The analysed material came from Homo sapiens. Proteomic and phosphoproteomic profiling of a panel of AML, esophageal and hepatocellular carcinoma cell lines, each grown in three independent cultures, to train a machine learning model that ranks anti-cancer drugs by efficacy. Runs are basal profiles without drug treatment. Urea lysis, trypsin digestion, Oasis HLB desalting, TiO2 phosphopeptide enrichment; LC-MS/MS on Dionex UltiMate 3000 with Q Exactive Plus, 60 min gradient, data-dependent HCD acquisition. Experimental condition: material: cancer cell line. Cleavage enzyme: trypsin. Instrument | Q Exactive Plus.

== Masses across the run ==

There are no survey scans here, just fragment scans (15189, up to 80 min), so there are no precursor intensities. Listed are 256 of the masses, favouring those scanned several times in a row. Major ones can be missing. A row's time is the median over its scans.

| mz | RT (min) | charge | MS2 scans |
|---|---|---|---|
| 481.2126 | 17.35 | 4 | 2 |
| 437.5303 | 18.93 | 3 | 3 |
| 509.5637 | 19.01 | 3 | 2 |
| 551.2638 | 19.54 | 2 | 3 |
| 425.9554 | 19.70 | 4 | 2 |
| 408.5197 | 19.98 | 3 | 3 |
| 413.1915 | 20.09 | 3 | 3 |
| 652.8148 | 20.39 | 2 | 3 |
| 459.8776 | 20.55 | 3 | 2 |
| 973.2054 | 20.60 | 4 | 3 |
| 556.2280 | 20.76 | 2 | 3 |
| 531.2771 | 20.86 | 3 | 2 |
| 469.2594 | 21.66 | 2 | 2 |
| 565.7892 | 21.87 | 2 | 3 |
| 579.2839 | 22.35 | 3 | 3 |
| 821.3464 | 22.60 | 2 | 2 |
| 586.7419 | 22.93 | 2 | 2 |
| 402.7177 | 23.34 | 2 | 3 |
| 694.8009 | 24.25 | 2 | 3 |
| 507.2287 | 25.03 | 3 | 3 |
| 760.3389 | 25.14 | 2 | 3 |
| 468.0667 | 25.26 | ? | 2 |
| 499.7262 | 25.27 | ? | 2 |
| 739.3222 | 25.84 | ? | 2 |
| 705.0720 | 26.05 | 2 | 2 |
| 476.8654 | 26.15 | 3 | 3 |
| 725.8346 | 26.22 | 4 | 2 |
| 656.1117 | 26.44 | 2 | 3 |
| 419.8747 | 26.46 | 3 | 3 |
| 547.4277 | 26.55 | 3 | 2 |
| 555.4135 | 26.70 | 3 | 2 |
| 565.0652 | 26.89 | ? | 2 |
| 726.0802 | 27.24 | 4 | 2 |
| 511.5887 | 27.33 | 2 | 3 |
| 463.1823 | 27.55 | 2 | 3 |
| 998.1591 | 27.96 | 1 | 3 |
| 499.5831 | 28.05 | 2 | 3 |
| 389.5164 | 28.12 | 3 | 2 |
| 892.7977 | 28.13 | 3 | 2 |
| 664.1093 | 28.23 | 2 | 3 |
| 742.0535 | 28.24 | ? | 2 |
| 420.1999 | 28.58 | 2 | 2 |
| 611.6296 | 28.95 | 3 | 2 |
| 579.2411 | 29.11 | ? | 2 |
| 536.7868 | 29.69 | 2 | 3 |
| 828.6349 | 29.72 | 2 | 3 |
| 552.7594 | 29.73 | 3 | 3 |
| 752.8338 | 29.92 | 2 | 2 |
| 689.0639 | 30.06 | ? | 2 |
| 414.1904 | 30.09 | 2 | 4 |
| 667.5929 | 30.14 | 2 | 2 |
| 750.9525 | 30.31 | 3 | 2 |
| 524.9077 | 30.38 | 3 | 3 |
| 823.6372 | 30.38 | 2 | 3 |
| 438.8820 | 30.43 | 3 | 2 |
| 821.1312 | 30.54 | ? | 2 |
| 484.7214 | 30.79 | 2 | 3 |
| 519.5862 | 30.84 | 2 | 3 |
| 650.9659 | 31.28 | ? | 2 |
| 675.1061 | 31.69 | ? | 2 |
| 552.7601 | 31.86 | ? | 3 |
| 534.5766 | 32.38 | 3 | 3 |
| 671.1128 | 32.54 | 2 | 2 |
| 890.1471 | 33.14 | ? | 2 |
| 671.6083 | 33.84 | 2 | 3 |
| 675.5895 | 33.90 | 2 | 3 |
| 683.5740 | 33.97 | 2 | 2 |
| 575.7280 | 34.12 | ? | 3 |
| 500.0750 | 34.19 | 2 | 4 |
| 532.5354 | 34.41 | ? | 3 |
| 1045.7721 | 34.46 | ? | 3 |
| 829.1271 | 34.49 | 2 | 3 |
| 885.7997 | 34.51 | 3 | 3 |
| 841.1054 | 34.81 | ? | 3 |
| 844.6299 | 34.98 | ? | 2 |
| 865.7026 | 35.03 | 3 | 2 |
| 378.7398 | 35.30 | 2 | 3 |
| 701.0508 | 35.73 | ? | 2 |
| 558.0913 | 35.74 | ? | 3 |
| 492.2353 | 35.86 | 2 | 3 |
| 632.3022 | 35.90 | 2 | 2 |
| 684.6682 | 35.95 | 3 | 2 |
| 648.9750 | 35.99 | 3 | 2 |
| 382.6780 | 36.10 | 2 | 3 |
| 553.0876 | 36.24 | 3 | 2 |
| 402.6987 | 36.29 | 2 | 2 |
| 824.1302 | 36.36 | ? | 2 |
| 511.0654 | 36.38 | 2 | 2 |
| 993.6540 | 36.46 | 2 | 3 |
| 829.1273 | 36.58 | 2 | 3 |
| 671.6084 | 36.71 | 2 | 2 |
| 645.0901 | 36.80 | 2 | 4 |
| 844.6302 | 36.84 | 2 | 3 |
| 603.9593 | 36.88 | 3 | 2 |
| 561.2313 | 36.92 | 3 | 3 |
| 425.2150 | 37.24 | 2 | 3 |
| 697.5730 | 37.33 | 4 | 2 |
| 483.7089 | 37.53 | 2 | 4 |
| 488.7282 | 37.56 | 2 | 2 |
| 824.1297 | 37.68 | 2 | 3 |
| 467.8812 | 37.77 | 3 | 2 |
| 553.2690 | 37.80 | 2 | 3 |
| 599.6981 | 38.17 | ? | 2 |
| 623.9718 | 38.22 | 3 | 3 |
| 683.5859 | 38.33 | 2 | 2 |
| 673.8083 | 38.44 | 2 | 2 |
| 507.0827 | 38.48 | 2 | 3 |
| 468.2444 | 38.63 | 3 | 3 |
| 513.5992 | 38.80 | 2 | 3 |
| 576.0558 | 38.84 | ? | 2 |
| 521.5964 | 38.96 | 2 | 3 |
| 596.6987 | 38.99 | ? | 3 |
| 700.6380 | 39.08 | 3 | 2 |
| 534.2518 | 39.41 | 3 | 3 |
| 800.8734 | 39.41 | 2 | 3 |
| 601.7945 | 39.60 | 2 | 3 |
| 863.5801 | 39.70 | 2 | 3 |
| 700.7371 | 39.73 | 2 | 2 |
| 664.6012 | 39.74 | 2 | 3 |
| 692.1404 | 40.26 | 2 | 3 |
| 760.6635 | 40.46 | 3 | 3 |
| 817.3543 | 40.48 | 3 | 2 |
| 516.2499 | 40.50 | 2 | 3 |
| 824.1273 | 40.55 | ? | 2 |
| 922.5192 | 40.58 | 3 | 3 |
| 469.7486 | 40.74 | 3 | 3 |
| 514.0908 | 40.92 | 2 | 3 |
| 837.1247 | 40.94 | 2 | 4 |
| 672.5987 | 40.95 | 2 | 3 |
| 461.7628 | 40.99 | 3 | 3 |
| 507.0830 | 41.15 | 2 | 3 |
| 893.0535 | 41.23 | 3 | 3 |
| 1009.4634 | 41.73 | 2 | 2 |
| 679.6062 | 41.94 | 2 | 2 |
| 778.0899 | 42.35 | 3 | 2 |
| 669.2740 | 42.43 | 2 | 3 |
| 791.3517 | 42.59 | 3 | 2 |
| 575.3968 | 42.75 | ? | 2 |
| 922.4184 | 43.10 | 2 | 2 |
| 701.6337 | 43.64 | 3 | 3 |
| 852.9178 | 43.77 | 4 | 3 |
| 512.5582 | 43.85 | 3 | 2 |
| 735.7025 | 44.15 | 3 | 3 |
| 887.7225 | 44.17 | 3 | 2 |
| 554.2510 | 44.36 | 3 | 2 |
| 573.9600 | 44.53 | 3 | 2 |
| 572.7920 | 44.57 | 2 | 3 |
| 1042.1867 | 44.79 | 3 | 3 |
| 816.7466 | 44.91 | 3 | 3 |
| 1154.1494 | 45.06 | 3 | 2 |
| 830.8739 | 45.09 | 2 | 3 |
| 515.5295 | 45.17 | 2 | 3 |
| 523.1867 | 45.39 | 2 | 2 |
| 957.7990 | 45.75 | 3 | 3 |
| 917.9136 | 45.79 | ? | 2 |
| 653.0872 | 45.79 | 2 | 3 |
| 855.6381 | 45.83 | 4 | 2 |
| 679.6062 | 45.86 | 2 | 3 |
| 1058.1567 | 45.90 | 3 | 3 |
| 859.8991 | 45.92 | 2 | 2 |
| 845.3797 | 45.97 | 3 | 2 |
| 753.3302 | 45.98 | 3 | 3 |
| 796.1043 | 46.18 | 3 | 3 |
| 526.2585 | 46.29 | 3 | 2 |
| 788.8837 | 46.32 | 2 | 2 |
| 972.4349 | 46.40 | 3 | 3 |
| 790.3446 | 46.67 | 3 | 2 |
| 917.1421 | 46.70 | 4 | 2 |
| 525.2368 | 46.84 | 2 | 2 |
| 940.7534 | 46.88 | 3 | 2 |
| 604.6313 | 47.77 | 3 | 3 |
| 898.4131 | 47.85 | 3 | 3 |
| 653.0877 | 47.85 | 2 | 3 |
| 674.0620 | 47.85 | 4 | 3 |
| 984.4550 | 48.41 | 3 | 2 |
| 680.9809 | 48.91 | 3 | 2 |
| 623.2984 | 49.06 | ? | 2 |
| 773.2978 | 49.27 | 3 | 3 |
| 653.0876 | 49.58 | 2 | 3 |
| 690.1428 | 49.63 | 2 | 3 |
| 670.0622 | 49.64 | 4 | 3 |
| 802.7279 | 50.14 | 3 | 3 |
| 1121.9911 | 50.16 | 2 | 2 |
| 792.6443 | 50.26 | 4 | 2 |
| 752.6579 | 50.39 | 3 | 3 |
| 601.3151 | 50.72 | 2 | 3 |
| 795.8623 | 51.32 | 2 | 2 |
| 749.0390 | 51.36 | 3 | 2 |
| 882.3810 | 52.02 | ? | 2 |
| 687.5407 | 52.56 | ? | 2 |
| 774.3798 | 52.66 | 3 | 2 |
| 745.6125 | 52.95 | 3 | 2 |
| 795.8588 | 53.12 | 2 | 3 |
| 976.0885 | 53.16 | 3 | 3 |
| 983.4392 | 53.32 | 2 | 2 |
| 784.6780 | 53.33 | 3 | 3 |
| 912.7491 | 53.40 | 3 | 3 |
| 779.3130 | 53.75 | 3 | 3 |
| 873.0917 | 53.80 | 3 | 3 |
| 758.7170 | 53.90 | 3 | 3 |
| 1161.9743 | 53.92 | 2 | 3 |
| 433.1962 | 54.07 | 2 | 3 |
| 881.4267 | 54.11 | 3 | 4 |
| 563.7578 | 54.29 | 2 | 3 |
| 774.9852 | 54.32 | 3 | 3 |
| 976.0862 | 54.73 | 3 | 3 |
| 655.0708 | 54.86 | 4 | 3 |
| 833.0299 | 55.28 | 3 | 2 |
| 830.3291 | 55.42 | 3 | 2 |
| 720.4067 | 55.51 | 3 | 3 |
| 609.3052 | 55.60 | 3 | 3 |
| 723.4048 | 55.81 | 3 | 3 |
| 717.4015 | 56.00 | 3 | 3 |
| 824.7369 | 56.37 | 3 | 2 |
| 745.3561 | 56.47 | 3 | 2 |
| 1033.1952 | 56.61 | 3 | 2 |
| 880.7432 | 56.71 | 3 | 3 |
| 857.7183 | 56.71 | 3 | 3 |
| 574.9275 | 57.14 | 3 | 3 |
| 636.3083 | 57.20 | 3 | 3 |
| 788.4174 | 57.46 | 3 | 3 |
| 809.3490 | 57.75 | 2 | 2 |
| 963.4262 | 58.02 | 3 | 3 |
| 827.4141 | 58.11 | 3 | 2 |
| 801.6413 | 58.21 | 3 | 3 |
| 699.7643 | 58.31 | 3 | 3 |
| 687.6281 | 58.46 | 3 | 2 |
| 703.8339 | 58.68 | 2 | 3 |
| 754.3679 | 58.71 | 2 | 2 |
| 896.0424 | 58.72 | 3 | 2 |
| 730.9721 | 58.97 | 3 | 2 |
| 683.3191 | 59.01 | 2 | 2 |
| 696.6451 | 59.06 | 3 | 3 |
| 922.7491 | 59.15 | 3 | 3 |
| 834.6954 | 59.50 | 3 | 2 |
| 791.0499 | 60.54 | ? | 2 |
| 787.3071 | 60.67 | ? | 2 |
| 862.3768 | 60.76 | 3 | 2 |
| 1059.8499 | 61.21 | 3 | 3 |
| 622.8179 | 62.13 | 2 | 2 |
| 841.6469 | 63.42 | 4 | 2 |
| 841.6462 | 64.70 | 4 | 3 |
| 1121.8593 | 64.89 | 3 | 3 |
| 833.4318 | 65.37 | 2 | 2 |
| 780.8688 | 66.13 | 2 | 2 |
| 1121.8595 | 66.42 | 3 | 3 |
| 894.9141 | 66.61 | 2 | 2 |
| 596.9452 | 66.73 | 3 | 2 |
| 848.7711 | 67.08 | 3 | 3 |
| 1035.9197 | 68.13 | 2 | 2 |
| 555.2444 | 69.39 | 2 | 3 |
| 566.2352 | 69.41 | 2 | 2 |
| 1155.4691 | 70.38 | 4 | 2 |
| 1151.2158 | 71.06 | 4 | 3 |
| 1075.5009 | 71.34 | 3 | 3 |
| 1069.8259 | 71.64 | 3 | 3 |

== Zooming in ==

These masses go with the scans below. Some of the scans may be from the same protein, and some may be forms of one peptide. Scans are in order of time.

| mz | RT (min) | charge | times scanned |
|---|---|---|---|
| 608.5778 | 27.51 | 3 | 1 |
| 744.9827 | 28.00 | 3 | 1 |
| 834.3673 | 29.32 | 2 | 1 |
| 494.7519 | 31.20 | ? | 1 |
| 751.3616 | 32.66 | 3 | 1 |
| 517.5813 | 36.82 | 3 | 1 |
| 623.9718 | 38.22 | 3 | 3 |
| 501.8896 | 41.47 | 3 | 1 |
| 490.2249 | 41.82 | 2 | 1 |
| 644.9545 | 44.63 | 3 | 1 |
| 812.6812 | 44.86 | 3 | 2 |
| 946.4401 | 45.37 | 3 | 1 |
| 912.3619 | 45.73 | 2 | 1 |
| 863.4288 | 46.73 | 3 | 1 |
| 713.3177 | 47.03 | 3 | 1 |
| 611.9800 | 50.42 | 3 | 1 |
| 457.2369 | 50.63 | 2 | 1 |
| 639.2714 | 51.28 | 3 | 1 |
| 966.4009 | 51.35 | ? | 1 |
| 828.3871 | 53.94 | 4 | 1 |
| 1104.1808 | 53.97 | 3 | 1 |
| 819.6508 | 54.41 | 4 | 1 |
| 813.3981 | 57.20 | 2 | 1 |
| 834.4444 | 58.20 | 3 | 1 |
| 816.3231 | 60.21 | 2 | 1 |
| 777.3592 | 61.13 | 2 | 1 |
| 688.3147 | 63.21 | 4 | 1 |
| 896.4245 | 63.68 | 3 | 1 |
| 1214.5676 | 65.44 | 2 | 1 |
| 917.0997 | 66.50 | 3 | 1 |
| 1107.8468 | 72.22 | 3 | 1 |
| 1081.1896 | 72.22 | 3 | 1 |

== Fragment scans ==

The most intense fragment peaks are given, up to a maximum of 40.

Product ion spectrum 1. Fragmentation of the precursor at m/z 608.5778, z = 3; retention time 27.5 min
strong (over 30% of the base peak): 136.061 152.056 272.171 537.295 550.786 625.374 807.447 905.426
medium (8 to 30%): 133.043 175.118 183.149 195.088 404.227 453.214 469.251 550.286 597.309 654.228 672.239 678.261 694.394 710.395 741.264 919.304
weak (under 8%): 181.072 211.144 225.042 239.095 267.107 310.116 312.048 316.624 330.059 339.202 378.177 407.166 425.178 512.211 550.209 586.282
Putative peptide: GHTESC(cam)SC(cam)PLQQS(ph)PR (99%)
Peak labels: 807.447 y7-H3PO4 | 272.171 y2 | 905.426 y7 | 133.043 imm C(cam) | 404.227 y7-H3PO4 2+ | 741.264 b7-H2O | 597.309 y5-H3PO4 | 672.239 b6 | 453.214 y7 2+ | 678.261 y5-NH3 | 183.149 int(PL-CO) | 919.304 b8 | 469.251 y4-H3PO4 | 175.118 y1 | 195.088 b2 | 710.395 y6-H3PO4 | 654.228 b6-H2O | 425.178 b4 | 550.209 y4-NH3 | 339.202 int(PLQ) | 211.144 int(PL) | 407.166 b4-H2O | 512.211 b5

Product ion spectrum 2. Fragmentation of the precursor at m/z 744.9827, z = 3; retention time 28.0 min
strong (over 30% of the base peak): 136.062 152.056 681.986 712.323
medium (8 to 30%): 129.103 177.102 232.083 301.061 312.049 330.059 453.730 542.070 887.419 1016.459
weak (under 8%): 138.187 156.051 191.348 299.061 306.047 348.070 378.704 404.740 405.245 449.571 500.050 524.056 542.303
Putative peptide: RGFEGS(ph)C(cam)SQKESEEGNPVR (30%); alternatively RGFEGSC(cam)S(ph)QKESEEGNPVR (30%)
Same sequence; the site is what is uncertain.
Peak labels for the leading candidate: 712.323 prec-H3PO4 3+ | 887.419 y8 | 1016.459 y9 | 542.303 y5

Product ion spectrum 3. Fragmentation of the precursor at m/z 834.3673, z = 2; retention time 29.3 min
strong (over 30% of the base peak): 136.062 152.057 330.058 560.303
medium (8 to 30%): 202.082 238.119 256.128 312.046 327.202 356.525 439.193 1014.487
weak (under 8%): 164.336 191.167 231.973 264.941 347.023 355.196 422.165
Putative peptide: SNPSAVAGNET(ph)PGASTK (55%)
Peak labels: 560.303 y6 | 1014.487 y11-H3PO4 | 439.193 b5-H2O | 256.128 int(PSA) | 202.082 b2 | 238.119 int(PSA-H2O) | 355.196 int(PSAV)

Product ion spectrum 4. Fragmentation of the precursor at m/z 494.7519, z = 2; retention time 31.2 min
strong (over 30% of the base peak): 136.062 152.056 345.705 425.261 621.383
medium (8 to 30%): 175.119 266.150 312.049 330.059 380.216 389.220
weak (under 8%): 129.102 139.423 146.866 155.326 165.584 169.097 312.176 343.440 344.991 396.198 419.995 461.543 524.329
Putative peptide: LSS(ph)PVLHR (95%)
Peak labels: 345.705 y6-H3PO4 2+ | 621.383 y5 | 425.261 y3 | 175.119 y1 | 389.220 y7-H3PO4 2+ | 312.176 y2 | 524.329 y4

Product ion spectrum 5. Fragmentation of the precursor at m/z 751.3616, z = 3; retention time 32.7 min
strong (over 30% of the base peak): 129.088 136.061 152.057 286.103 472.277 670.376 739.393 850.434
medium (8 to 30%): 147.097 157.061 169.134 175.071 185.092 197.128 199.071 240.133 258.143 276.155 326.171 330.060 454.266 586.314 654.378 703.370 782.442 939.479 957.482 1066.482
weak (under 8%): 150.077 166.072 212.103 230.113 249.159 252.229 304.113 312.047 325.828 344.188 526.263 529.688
Putative peptide: SSEPVKETVQTTQS(ph)PTPVEK (85%)
Peak labels: 472.277 y4 | 670.376 y6 | 739.393 y7-H3PO4 | 286.103 b3-H2O | 157.061 b2-H2O | 276.155 y2 | 169.134 int(PV-CO) | 258.143 y2-H2O | 957.482 b9 | 654.378 int(PVKETV) | 454.266 y4-H2O | 1066.482 y9 | 939.479 b9-H2O | 326.171 int(EPV) | 175.071 b2 | 197.128 int(PV) | 304.113 b3 | 230.113 int(QT) | 212.103 int(QT-H2O)

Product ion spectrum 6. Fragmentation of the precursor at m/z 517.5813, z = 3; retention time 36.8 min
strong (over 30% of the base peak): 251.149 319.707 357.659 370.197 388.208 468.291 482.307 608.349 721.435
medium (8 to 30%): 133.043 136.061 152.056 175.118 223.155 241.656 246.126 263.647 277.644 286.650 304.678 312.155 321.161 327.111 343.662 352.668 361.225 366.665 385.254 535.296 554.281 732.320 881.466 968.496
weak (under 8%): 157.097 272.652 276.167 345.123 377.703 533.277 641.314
Putative peptide: HLHPSC(cam)LGS(ph)PPLR (99%)
Peak labels: 370.197 b3-H2O | 608.349 y6-H3PO4 | 482.307 y4 | 251.149 b2 | 721.435 y7-H3PO4 | 357.659 b6-H2O 2+ | 388.208 b3 | 881.466 y8-H3PO4 | 366.665 b6 2+ | 385.254 y3 | 277.644 b5-H2O 2+ | 175.118 y1 | 304.678 y6-H3PO4 2+ | 286.650 b5 2+ | 732.320 b6 | 133.043 imm C(cam) | 968.496 y9-H3PO4 | 241.656 y4 2+ | 327.111 int(PSC(cam)-H2O) | 223.155 a2 | 554.281 b5-H2O | 345.123 int(PSC(cam)) | 276.167 y5-H3PO4 2+ | 533.277 y10-H3PO4 2+

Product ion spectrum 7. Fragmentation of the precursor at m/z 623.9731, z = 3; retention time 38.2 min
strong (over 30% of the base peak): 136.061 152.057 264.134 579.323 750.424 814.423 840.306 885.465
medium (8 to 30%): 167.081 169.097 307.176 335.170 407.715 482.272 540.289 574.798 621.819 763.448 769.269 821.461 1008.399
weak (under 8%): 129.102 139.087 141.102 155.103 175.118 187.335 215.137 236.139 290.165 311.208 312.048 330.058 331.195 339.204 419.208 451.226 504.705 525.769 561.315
Putative peptide: RGS(ph)MEQAPAVALPPTHK (90%)
Peak labels: 579.323 y5 | 840.306 b7 | 763.448 y7 | 769.269 b6 | 1008.399 b9 | 482.272 y4 | 561.315 y5-H2O | 339.204 int(APAV) | 290.165 y5 2+ | 504.705 b9 2+ | 129.102 y1-H2O

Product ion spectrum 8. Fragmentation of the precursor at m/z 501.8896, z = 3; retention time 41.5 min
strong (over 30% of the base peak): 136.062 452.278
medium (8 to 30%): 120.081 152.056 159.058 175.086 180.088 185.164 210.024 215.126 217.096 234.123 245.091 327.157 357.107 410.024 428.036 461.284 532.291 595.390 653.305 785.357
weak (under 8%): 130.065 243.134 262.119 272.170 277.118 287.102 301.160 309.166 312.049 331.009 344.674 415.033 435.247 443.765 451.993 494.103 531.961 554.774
Putative peptide: NFELVDSS(ph)PC(cam)KK (80%); alternatively NFELVDS(ph)SPC(cam)KK (10%)
Same sequence; the site is what is uncertain.
Peak labels for the leading candidate: 120.081 imm F | 234.123 a2 | 532.291 y4 | 245.091 b2-NH3 | 435.247 y3 | 262.119 b2 | 301.160 y5-H3PO4 2+ | 344.674 y6-H3PO4 2+

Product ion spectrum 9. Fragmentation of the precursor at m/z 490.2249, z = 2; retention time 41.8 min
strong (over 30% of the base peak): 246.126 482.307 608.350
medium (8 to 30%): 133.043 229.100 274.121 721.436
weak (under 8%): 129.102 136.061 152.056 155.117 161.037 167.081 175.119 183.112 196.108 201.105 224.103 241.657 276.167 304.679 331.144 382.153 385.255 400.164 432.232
Putative peptide: C(cam)LS(ph)PGLPR (60%); alternatively C(cam)LS(ph)GPLPR (35%)
The peaks leave doubt about the order of one residue pair.
Peak labels for the leading candidate: 608.350 y6-H3PO4 | 246.126 a2 | 133.043 a1 | 721.436 y7-H3PO4 | 274.121 b2 | 304.679 y6-H3PO4 2+ | 385.255 y3 | 175.119 y1

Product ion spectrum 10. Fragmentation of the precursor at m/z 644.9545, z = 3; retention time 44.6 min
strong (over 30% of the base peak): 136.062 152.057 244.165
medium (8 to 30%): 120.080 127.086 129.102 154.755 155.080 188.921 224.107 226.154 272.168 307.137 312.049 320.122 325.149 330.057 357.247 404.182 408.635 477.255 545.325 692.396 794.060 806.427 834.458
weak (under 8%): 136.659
Putative peptide: GPST(ph)PKS(ph)PGASNFSTLPK (45%); alternatively GPS(ph)TPKS(ph)PGASNFSTLPK (25%); alternatively GPSTPKS(ph)PGAS(ph)NFSTLPK (5%); alternatively GPST(ph)PKSPGAS(ph)NFSTLPK (5%)
Same sequence; the site is what is uncertain.
Peak labels for the leading candidate: 244.165 y2 | 545.325 y5 | 155.080 b2 | 129.102 y1-H2O | 226.154 y2-H2O | 127.086 a2 | 806.427 y7 | 325.149 b4-H3PO4 | 692.396 y6 | 224.107 b3-H2O | 357.247 y3 | 120.080 imm F

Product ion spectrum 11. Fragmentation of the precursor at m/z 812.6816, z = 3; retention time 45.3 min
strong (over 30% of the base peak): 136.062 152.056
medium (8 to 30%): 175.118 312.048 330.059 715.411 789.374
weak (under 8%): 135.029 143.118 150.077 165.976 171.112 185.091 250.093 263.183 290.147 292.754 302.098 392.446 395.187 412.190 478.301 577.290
Putative peptide: GLPN(deam)GPT(ph)HAFSSPSESPDSTVDR (55%)
Peak labels: 789.374 y7 | 175.118 y1 | 577.290 y5 | 143.118 a2 | 395.187 y7 2+ | 290.147 y2 | 171.112 b2

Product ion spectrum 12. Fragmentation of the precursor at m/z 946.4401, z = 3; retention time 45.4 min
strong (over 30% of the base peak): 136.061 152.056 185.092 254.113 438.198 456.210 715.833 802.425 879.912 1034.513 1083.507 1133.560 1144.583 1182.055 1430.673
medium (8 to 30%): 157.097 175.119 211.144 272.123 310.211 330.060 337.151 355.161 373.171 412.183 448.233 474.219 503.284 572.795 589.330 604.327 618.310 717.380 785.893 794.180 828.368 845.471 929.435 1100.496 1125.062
Putative peptide: PSSTTPTPLVSETGGNS(ph)PSDKVDNELK (60%); alternatively PSSTTPTPLVS(ph)ETGGNSPSDKVDNELK (20%); alternatively PSSTTPTPLVSET(ph)GGNSPSDKVDNELK (5%)
Same sequence; the site is what is uncertain.
Peak labels for the leading candidate: 1034.513 y20-H3PO4 2+ | 1133.560 y22-H3PO4 2+ | 1083.507 y20 2+ | 1144.583 y10 | 185.092 b2 | 456.210 b5-H2O | 254.113 b3-H2O | 879.912 y17-H3PO4 2+ | 355.161 b4-H2O | 503.284 y4 | 717.380 y6 | 157.097 a2 | 272.123 b3 | 845.471 y7 | 618.310 y5 | 310.211 int(PLV) | 474.219 b5 | 373.171 b4 | 211.144 int(PL) | 572.795 y10 2+

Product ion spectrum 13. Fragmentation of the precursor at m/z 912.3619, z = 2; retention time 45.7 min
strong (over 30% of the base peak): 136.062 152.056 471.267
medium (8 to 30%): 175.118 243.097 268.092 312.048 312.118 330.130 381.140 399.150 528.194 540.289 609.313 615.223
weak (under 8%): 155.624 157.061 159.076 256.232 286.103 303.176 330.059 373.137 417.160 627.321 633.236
Putative peptide: (ac)-AESSESFTM(ox)ASS(ph)PAQR (95%)
Peak labels: 471.267 y4 | 399.150 b4-H2O | 528.194 b5-H2O | 243.097 b2 | 540.289 y5-H3PO4 | 312.118 b3-H2O | 330.130 b3 | 175.118 y1 | 615.223 b6-H2O | 633.236 b6 | 627.321 y6-H3PO4 | 417.160 b4 | 303.176 y2 | 159.076 int(AS)

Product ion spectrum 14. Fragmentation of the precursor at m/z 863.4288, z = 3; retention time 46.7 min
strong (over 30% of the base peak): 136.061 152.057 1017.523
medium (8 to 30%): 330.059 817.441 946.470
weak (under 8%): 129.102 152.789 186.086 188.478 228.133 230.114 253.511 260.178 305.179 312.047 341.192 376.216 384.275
Putative peptide: SPRPTS(ph)APAITQGQVAEGGVLDASAK (25%); alternatively SPRPTSAPAIT(ph)QGQVAEGGVLDASAK (15%); alternatively SPRPT(ph)SAPAITQGQVAEGGVLDASAK (10%); alternatively S(ph)PRPTSAPAITQGQVAEGGVLDASAK (5%)
Same sequence; the site is what is uncertain.
Peak labels for the leading candidate: 1017.523 y11 | 817.441 y9 | 946.470 y10 | 230.114 int(ASA) | 376.216 y4 | 341.192 b3 | 305.179 y3 | 129.102 y1-H2O

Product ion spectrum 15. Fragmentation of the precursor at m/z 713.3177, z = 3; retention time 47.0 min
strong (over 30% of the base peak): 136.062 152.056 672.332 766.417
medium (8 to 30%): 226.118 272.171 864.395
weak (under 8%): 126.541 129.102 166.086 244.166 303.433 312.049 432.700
Putative peptide: NPQM(ox)PQYSSPQPGSALS(ph)PR (55%); alternatively NPQM(ox)PQYSSPQPGS(ph)ALSPR (5%)
Same sequence; the site is what is uncertain.
Peak labels for the leading candidate: 766.417 y8-H3PO4 | 864.395 y8 | 272.171 y2 | 432.700 y8 2+

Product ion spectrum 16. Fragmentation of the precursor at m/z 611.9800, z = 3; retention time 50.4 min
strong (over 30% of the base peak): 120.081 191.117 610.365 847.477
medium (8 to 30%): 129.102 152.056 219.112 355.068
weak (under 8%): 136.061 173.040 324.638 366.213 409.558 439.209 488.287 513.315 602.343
Putative peptide: AFGSGIDIKPGT(ph)PPIAGR (90%)
Peak labels: 610.365 y6 | 120.081 imm F | 191.117 a2 | 847.477 y9-H3PO4 | 219.112 b2 | 602.343 y12-H3PO4 2+ | 513.315 y5 | 488.287 y10-H3PO4 2+

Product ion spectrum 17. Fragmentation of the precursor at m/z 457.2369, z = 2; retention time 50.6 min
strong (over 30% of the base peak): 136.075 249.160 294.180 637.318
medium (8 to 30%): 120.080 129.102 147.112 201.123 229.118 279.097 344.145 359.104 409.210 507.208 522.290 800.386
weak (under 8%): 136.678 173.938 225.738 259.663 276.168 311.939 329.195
Putative peptide: IYDDFLK (95%)
Peak labels: 136.075 imm Y | 637.318 y5 | 249.160 a2 | 129.102 y1-H2O | 800.386 y6 | 507.208 b4 | 120.080 imm F | 522.290 y4 | 279.097 int(YD) | 147.112 y1

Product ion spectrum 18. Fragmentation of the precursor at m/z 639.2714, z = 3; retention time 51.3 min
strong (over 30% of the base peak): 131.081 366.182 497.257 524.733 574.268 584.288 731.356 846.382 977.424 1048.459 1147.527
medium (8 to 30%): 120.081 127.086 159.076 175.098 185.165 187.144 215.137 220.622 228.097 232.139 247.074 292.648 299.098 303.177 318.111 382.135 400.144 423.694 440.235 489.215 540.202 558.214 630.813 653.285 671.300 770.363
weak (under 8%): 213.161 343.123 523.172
Putative peptide: SAS(ph)DNTLVAMDFSGHAGR (80%); alternatively SASDNT(ph)LVAMDFSGHAGR (10%); alternatively S(ph)ASDNTLVAMDFSGHAGR (5%)
Same sequence; the site is what is uncertain.
Peak labels for the leading candidate: 1048.459 y10 | 846.382 y8 | 731.356 y7 | 584.288 y6 | 977.424 y9 | 497.257 y5 | 524.733 y10 2+ | 1147.527 y11 | 366.182 y7 2+ | 574.268 y11 2+ | 131.081 a2 | 489.215 y9 2+ | 303.177 y3 | 423.694 y8 2+ | 120.081 imm F | 671.300 b7-H3PO4 | 159.076 b2 | 440.235 y4 | 318.111 int(AMD) | 232.139 y2 | 770.363 b8-H3PO4 | 215.137 int(TL) | 558.214 b6-H3PO4 | 630.813 y12 2+ | 220.622 y4 2+ | 185.165 int(LV-CO) | 292.648 y6 2+ | 247.074 int(MD) | 187.144 int(TL-CO) | 228.097 b3-H3PO4 | 343.123 b4-H3PO4 | 213.161 int(LV)

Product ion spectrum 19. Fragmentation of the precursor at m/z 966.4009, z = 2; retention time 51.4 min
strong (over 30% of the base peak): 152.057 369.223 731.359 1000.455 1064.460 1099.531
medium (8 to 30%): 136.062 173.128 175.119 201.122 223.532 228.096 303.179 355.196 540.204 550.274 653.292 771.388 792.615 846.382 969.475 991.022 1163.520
Putative peptide: S(ph)ASDNTLVAM(ox)DFSGHAGR (35%); alternatively SAS(ph)DNTLVAM(ox)DFSGHAGR (35%); alternatively SASDNT(ph)LVAM(ox)DFSGHAGR (20%)
Same sequence; the site is what is uncertain.
Peak labels for the leading candidate: 1000.455 y10-CH4SO | 1099.531 y11-CH4SO | 1064.460 y10 | 731.359 y7 | 1163.520 y11 | 846.382 y8 | 303.179 y3 | 228.096 b3-H3PO4 | 175.119 y1

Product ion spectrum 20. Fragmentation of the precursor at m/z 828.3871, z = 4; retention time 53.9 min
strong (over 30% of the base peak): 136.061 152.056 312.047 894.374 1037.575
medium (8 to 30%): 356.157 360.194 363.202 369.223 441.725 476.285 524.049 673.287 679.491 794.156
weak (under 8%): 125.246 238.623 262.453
Putative peptide: AGPPAPAPPAPIPPPAPSQSS(ph)PPEQPQSM(ox)EMR (35%); alternatively AGPPAPAPPAPIPPPAPSQS(ph)SPPEQPQSM(ox)EMR (10%); alternatively AGPPAPAPPAPIPPPAPS(ph)QSSPPEQPQSM(ox)EMR (10%); alternatively AGPPAPAPPAPIPPPAPS(ph)QSSPPEQPQSMEM(ox)R (5%)
Same sequence; the site is what is uncertain.
Peak labels for the leading candidate: 1037.575 b12 | 894.374 y7 | 476.285 int(PPAPI) | 673.287 y11 2+ | 363.202 int(PPAP)

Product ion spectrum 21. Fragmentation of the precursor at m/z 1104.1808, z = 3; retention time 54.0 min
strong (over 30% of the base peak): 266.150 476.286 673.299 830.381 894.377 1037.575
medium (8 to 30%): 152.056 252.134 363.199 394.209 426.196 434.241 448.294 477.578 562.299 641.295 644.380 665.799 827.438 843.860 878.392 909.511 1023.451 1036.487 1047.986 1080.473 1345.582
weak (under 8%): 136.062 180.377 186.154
Putative peptide: AGPPAPAPPAPIPPPAPSQSS(ph)PPEQPQSM(ox)EMR (35%); alternatively AGPPAPAPPAPIPPPAPSQS(ph)SPPEQPQSM(ox)EMR (10%); alternatively AGPPAPAPPAPIPPPAPS(ph)QSSPPEQPQSM(ox)EMR (10%); alternatively AGPPAPAPPAPIPPPAPS(ph)QSSPPEQPQSMEM(ox)R (5%)
Same sequence; the site is what is uncertain.
Peak labels for the leading candidate: 1037.575 b12 | 673.299 y11 2+ | 830.381 y7-CH4SO | 894.377 y7 | 476.286 int(PPAPI) | 266.150 int(PPA) | 1345.582 y11 | 827.438 b10 | 363.199 int(PPAP) | 562.299 b7 | 641.295 y11-CH4SO 2+ | 434.241 int(PPAPA) | 394.209 b5 | 252.134 int(GPP)

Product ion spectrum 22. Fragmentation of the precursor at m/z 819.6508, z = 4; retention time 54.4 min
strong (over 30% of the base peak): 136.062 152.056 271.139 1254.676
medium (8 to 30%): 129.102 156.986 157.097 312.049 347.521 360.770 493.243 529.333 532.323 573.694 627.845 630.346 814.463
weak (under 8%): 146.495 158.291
Putative peptide: KTVSLTPSPTTQVETPDLVDHDNTS(ph)PLFR (45%); alternatively KTVSLTPSPTTQVET(ph)PDLVDHDNTSPLFR (10%)
Same sequence; the site is what is uncertain.
Peak labels for the leading candidate: 532.323 y4 | 814.463 b8 | 529.333 b5

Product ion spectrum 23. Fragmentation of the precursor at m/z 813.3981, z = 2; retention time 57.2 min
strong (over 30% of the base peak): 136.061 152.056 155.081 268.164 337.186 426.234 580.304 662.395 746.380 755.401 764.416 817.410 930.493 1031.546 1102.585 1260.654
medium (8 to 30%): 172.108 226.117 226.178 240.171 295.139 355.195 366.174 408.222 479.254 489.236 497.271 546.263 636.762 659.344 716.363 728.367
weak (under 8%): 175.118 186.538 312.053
Putative peptide: PGLSAATLASLGGTSS(ph)R (40%); alternatively PGLSAATLASLGGTS(ph)SR (40%); alternatively PGLSAATLASLGGT(ph)SSR (20%)
Same sequence; the site is what is uncertain.
Peak labels for the leading candidate: 817.410 y9-H3PO4 | 1031.546 y11-H3PO4 | 1102.585 y12-H3PO4 | 155.081 b2 | 746.380 y8-H3PO4 | 1260.654 y14-H3PO4 | 930.493 y10-H3PO4 | 764.416 prec-H3PO4 2+ | 268.164 b3 | 337.186 b4-H2O | 580.304 b7-H2O | 426.234 b5 | 355.195 b4 | 546.263 y6-H3PO4 | 408.222 b5-H2O | 479.254 b6-H2O | 240.171 a3 | 497.271 b6 | 659.344 y7-H3PO4 | 489.236 y5-H3PO4 | 175.118 y1

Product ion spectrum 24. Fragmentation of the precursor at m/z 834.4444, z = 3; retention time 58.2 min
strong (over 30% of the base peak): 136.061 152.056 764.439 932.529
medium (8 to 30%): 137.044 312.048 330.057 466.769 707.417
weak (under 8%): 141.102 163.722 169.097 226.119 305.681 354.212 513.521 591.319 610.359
Putative peptide: S(ph)PPKVPIVIQDDSLPAGPPPQIR (55%)
Peak labels: 932.529 y9 | 764.439 y7 | 707.417 y6 | 466.769 y9 2+ | 226.119 int(PQ) | 610.359 y5 | 141.102 int(PA-CO) | 354.212 y6 2+ | 169.097 int(PA)

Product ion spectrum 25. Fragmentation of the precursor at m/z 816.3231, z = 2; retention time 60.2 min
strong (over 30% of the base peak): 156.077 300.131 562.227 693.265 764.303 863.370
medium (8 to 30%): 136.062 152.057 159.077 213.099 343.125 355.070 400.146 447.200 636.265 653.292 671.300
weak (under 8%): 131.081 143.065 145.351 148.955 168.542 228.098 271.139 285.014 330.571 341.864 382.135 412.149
Putative peptide: SAS(ph)DNTLVAMDFSGH (65%); alternatively SASDNT(ph)LVAMDFSGH (30%)
Same sequence; the site is what is uncertain.
Peak labels for the leading candidate: 764.303 y7 | 863.370 y8 | 156.077 y1 | 562.227 y5 | 693.265 y6 | 300.131 y3 | 213.099 y2 | 447.200 y4 | 671.300 b7-H3PO4 | 343.125 b4-H3PO4 | 159.077 b2 | 228.098 b3-H3PO4 | 131.081 a2

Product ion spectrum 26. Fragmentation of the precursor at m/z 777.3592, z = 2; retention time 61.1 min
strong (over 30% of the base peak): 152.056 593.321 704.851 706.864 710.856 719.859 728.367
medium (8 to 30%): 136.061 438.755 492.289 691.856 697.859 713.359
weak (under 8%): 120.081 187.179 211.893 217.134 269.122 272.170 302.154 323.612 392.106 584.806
Putative peptide: no reliable match

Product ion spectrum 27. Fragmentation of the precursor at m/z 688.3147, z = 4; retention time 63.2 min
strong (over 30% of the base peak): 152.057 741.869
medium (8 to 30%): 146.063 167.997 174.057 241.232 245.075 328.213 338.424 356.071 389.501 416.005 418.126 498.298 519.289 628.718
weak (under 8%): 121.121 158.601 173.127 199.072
Putative peptide: (ac)-MEDLDQSPLVSSSDS(ph)PPRPQPAFK (35%); alternatively (ac)-MEDLDQSPLVSS(ph)SDSPPRPQPAFK (10%); alternatively (ac)-MEDLDQSPLVSSS(ph)DSPPRPQPAFK (10%); alternatively (ac)-MEDLDQSPLVS(ph)SSDSPPRPQPAFK (5%)
Same sequence; the site is what is uncertain.
Peak labels for the leading candidate: 741.869 y14-H3PO4 2+ | 174.057 b1 | 418.126 b3 | 519.289 y9 2+ | 146.063 a1

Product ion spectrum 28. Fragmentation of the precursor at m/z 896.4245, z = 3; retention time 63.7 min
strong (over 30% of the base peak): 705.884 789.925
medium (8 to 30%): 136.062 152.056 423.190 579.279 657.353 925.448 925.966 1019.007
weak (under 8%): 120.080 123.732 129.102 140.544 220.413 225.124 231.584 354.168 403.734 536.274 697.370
Putative peptide: (pyro)-QLESLWSDS(ph)PAPPGPQAGPPSRPPR (45%); alternatively (pyro)-QLES(ph)LWSDSPAPPGPQAGPPSRPPR (35%); alternatively (pyro)-QLESLWS(ph)DSPAPPGPQAGPPSRPPR (10%)
Same sequence; the site is what is uncertain.
Peak labels for the leading candidate: 705.884 y14 2+ | 789.925 y16 2+ | 423.190 b4-H2O | 657.353 y13 2+ | 403.734 y7 2+ | 536.274 b5-H2O | 354.168 b3 | 697.370 y14-NH3 2+ | 225.124 b2

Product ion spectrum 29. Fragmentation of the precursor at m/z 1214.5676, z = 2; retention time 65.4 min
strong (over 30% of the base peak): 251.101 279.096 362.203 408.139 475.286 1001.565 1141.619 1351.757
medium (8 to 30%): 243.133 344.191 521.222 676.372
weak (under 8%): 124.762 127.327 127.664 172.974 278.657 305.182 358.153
Putative peptide: DYEIESQNPLAS(ph)PTNTLLGSAK (90%)
Peak labels: 408.139 b3 | 1351.757 y14-H3PO4 | 1001.565 y10 | 362.203 y4 | 251.101 a2 | 279.096 b2 | 1141.619 y12-H3PO4 | 475.286 y5 | 243.133 int(EI) | 521.222 b4 | 344.191 y4-H2O | 305.182 y3

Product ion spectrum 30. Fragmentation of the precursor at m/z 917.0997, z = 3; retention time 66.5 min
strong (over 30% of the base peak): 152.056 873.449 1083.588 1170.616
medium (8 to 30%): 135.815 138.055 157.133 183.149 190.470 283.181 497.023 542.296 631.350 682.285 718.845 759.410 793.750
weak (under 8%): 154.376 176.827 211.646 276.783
Putative peptide: ALS(ph)YAS(ph)LDKEDLLSPINQNTLQR (25%); alternatively ALS(ph)Y(ph)ASLDKEDLLSPINQNTLQR (15%); alternatively ALSY(ph)AS(ph)LDKEDLLSPINQNTLQR (15%)
Same sequence; the site is what is uncertain.
Peak labels for the leading candidate: 1083.588 y9 | 873.449 y7 | 1170.616 y10 | 542.296 y9 2+ | 631.350 y5 | 759.410 y6 | 157.133 a2

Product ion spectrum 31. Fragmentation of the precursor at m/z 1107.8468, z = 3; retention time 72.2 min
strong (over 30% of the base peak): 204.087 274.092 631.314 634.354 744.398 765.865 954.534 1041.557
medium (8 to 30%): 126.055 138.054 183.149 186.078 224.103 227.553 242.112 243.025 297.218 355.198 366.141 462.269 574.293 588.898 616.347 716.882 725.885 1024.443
Putative peptide: ATS(ph)LPSIPNPFPELC(cam)SPPS(ph)QSPILGGPSSAR (20%); alternatively ATSLPSIPNPFPELC(cam)S(ph)PPS(ph)QSPILGGPSSAR (15%); alternatively ATSLPS(ph)IPNPFPELC(cam)SPPS(ph)QSPILGGPSSAR (10%); alternatively AT(ph)SLPSIPNPFPELC(cam)SPPS(ph)QSPILGGPSSAR (10%)
Same sequence; the site is what is uncertain.
Peak labels for the leading candidate: 631.314 y7 | 954.534 y10 | 744.398 y8 | 765.865 y15 2+ | 1041.557 y11 | 574.293 y6 | 355.198 b4-H3PO4 | 716.882 y15-H3PO4 2+ | 242.112 b3-H3PO4

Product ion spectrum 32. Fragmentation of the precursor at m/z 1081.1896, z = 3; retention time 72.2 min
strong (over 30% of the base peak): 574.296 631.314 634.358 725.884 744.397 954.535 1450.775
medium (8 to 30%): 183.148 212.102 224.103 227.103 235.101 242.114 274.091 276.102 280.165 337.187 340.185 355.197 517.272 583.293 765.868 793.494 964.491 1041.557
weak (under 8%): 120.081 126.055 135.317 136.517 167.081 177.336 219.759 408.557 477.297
Putative peptide: ATS(ph)LPSIPNPFPELC(cam)SPPSQSPILGGPSSAR (35%); alternatively ATSLPS(ph)IPNPFPELC(cam)SPPSQSPILGGPSSAR (25%); alternatively ATSLPSIPNPFPELC(cam)S(ph)PPSQSPILGGPSSAR (20%); alternatively AT(ph)SLPSIPNPFPELC(cam)SPPSQSPILGGPSSAR (15%)
Same sequence; the site is what is uncertain.
Peak labels for the leading candidate: 725.884 y15 2+ | 954.535 y10 | 1450.775 y15 | 631.314 y7 | 744.397 y8 | 574.296 y6 | 1041.557 y11 | 242.114 b3-H3PO4 | 227.103 int(PE) | 355.197 b4-H3PO4 | 517.272 y5 | 340.185 int(PEL) | 212.102 int(PN) | 120.081 imm F

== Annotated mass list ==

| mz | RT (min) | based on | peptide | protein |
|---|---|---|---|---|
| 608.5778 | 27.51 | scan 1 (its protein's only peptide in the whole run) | GHTESC(cam)SC(cam)PLQQS(ph)PR | PDE5A (rests on one peptide) |
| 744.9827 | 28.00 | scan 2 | RGFEGS(ph)C(cam)SQKESEEGNPVR (only a guess) | HTATSF1, if the peptide is right |
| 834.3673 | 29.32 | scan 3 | SNPSAVAGNET(ph)PGASTK (uncertain) | TJP2, if the peptide is right |
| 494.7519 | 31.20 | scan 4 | LSS(ph)PVLHR | DBN1 |
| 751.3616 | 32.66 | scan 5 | SSEPVKETVQTTQS(ph)PTPVEK | SCAF8 |
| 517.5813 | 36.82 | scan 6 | HLHPSC(cam)LGS(ph)PPLR | GRB7 |
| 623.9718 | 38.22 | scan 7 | RGS(ph)MEQAPAVALPPTHK | PPP1R13L |
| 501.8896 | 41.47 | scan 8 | NFELVDSS(ph)PC(cam)KK (site uncertain) | MASTL |
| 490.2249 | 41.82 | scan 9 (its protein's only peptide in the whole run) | C(cam)LS(ph)PGLPR (uncertain) | PRKCH, if the peptide is right (rests on one peptide) |
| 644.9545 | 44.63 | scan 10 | GPST(ph)PKS(ph)PGASNFSTLPK (site uncertain) | USP15 |
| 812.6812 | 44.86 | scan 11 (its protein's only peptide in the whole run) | GLPN(deam)GPT(ph)HAFSSPSESPDSTVDR (uncertain) | ANKRD50, if the peptide is right (rests on one peptide) |
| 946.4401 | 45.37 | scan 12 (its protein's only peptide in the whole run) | PSSTTPTPLVSETGGNS(ph)PSDKVDNELK (site uncertain) | QSER1 (rests on one peptide) |
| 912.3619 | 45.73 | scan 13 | (ac)-AESSESFTM(ox)ASS(ph)PAQR | MCM2 |
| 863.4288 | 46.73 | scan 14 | SPRPTS(ph)APAITQGQVAEGGVLDASAK (only a guess) | EPB41, if the peptide is right |
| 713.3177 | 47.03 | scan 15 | NPQM(ox)PQYSSPQPGSALS(ph)PR (uncertain) | ARID1A, if the peptide is right |
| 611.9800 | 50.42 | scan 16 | AFGSGIDIKPGT(ph)PPIAGR | PRRC2C |
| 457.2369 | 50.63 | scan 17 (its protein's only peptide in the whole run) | IYDDFLK | PARPBP (rests on one peptide) |
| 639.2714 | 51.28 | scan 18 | SAS(ph)DNTLVAMDFSGHAGR (site uncertain) | GRB7 |
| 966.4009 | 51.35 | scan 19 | S(ph)ASDNTLVAM(ox)DFSGHAGR (site uncertain) | GRB7 |
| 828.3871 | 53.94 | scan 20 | AGPPAPAPPAPIPPPAPSQSS(ph)PPEQPQSM(ox)EMR (only a guess) | PPP1R13L, if the peptide is right |
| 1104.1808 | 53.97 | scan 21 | AGPPAPAPPAPIPPPAPSQSS(ph)PPEQPQSM(ox)EMR (only a guess) | PPP1R13L, if the peptide is right |
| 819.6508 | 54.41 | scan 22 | KTVSLTPSPTTQVETPDLVDHDNTS(ph)PLFR (only a guess) | PTPN12, if the peptide is right |
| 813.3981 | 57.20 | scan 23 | PGLSAATLASLGGTSS(ph)R (site uncertain) | LRRFIP1 |
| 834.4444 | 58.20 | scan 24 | S(ph)PPKVPIVIQDDSLPAGPPPQIR (uncertain) | SZRD1, if the peptide is right |
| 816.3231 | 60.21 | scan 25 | SAS(ph)DNTLVAMDFSGH (site uncertain) | GRB7 |
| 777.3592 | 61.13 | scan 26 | not assigned | - |
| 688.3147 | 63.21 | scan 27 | (ac)-MEDLDQSPLVSSSDS(ph)PPRPQPAFK (only a guess) | RTN4, if the peptide is right |
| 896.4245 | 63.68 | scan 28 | (pyro)-QLESLWSDS(ph)PAPPGPQAGPPSRPPR (site uncertain) | PPP1R13L |
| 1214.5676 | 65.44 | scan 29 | DYEIESQNPLAS(ph)PTNTLLGSAK | NUFIP2 |
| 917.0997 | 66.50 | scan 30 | ALS(ph)YAS(ph)LDKEDLLSPINQNTLQR (only a guess) | RICTOR, if the peptide is right |
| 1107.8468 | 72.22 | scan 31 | ATS(ph)LPSIPNPFPELC(cam)SPPS(ph)QSPILGGPSSAR (only a guess) | GRB7, if the peptide is right |
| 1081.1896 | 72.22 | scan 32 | ATS(ph)LPSIPNPFPELC(cam)SPPSQSPILGGPSSAR (site uncertain) | GRB7 |

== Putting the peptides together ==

- Scans 6, 18, 19, 25 and 32: 4 peptides of Growth factor receptor-bound protein 7 (GRB7, Q14451). These scans cover residues 61-91 and 353-383 of its 532 residues. Scan 31 may belong here too.
- Scans 7 and 28: 2 peptides of RelA-associated inhibitor (PPP1R13L, Q8WUF5). These scans cover residues 45-69 and 524-540 of its 828 residues. Scans 20 and 21 may belong here too.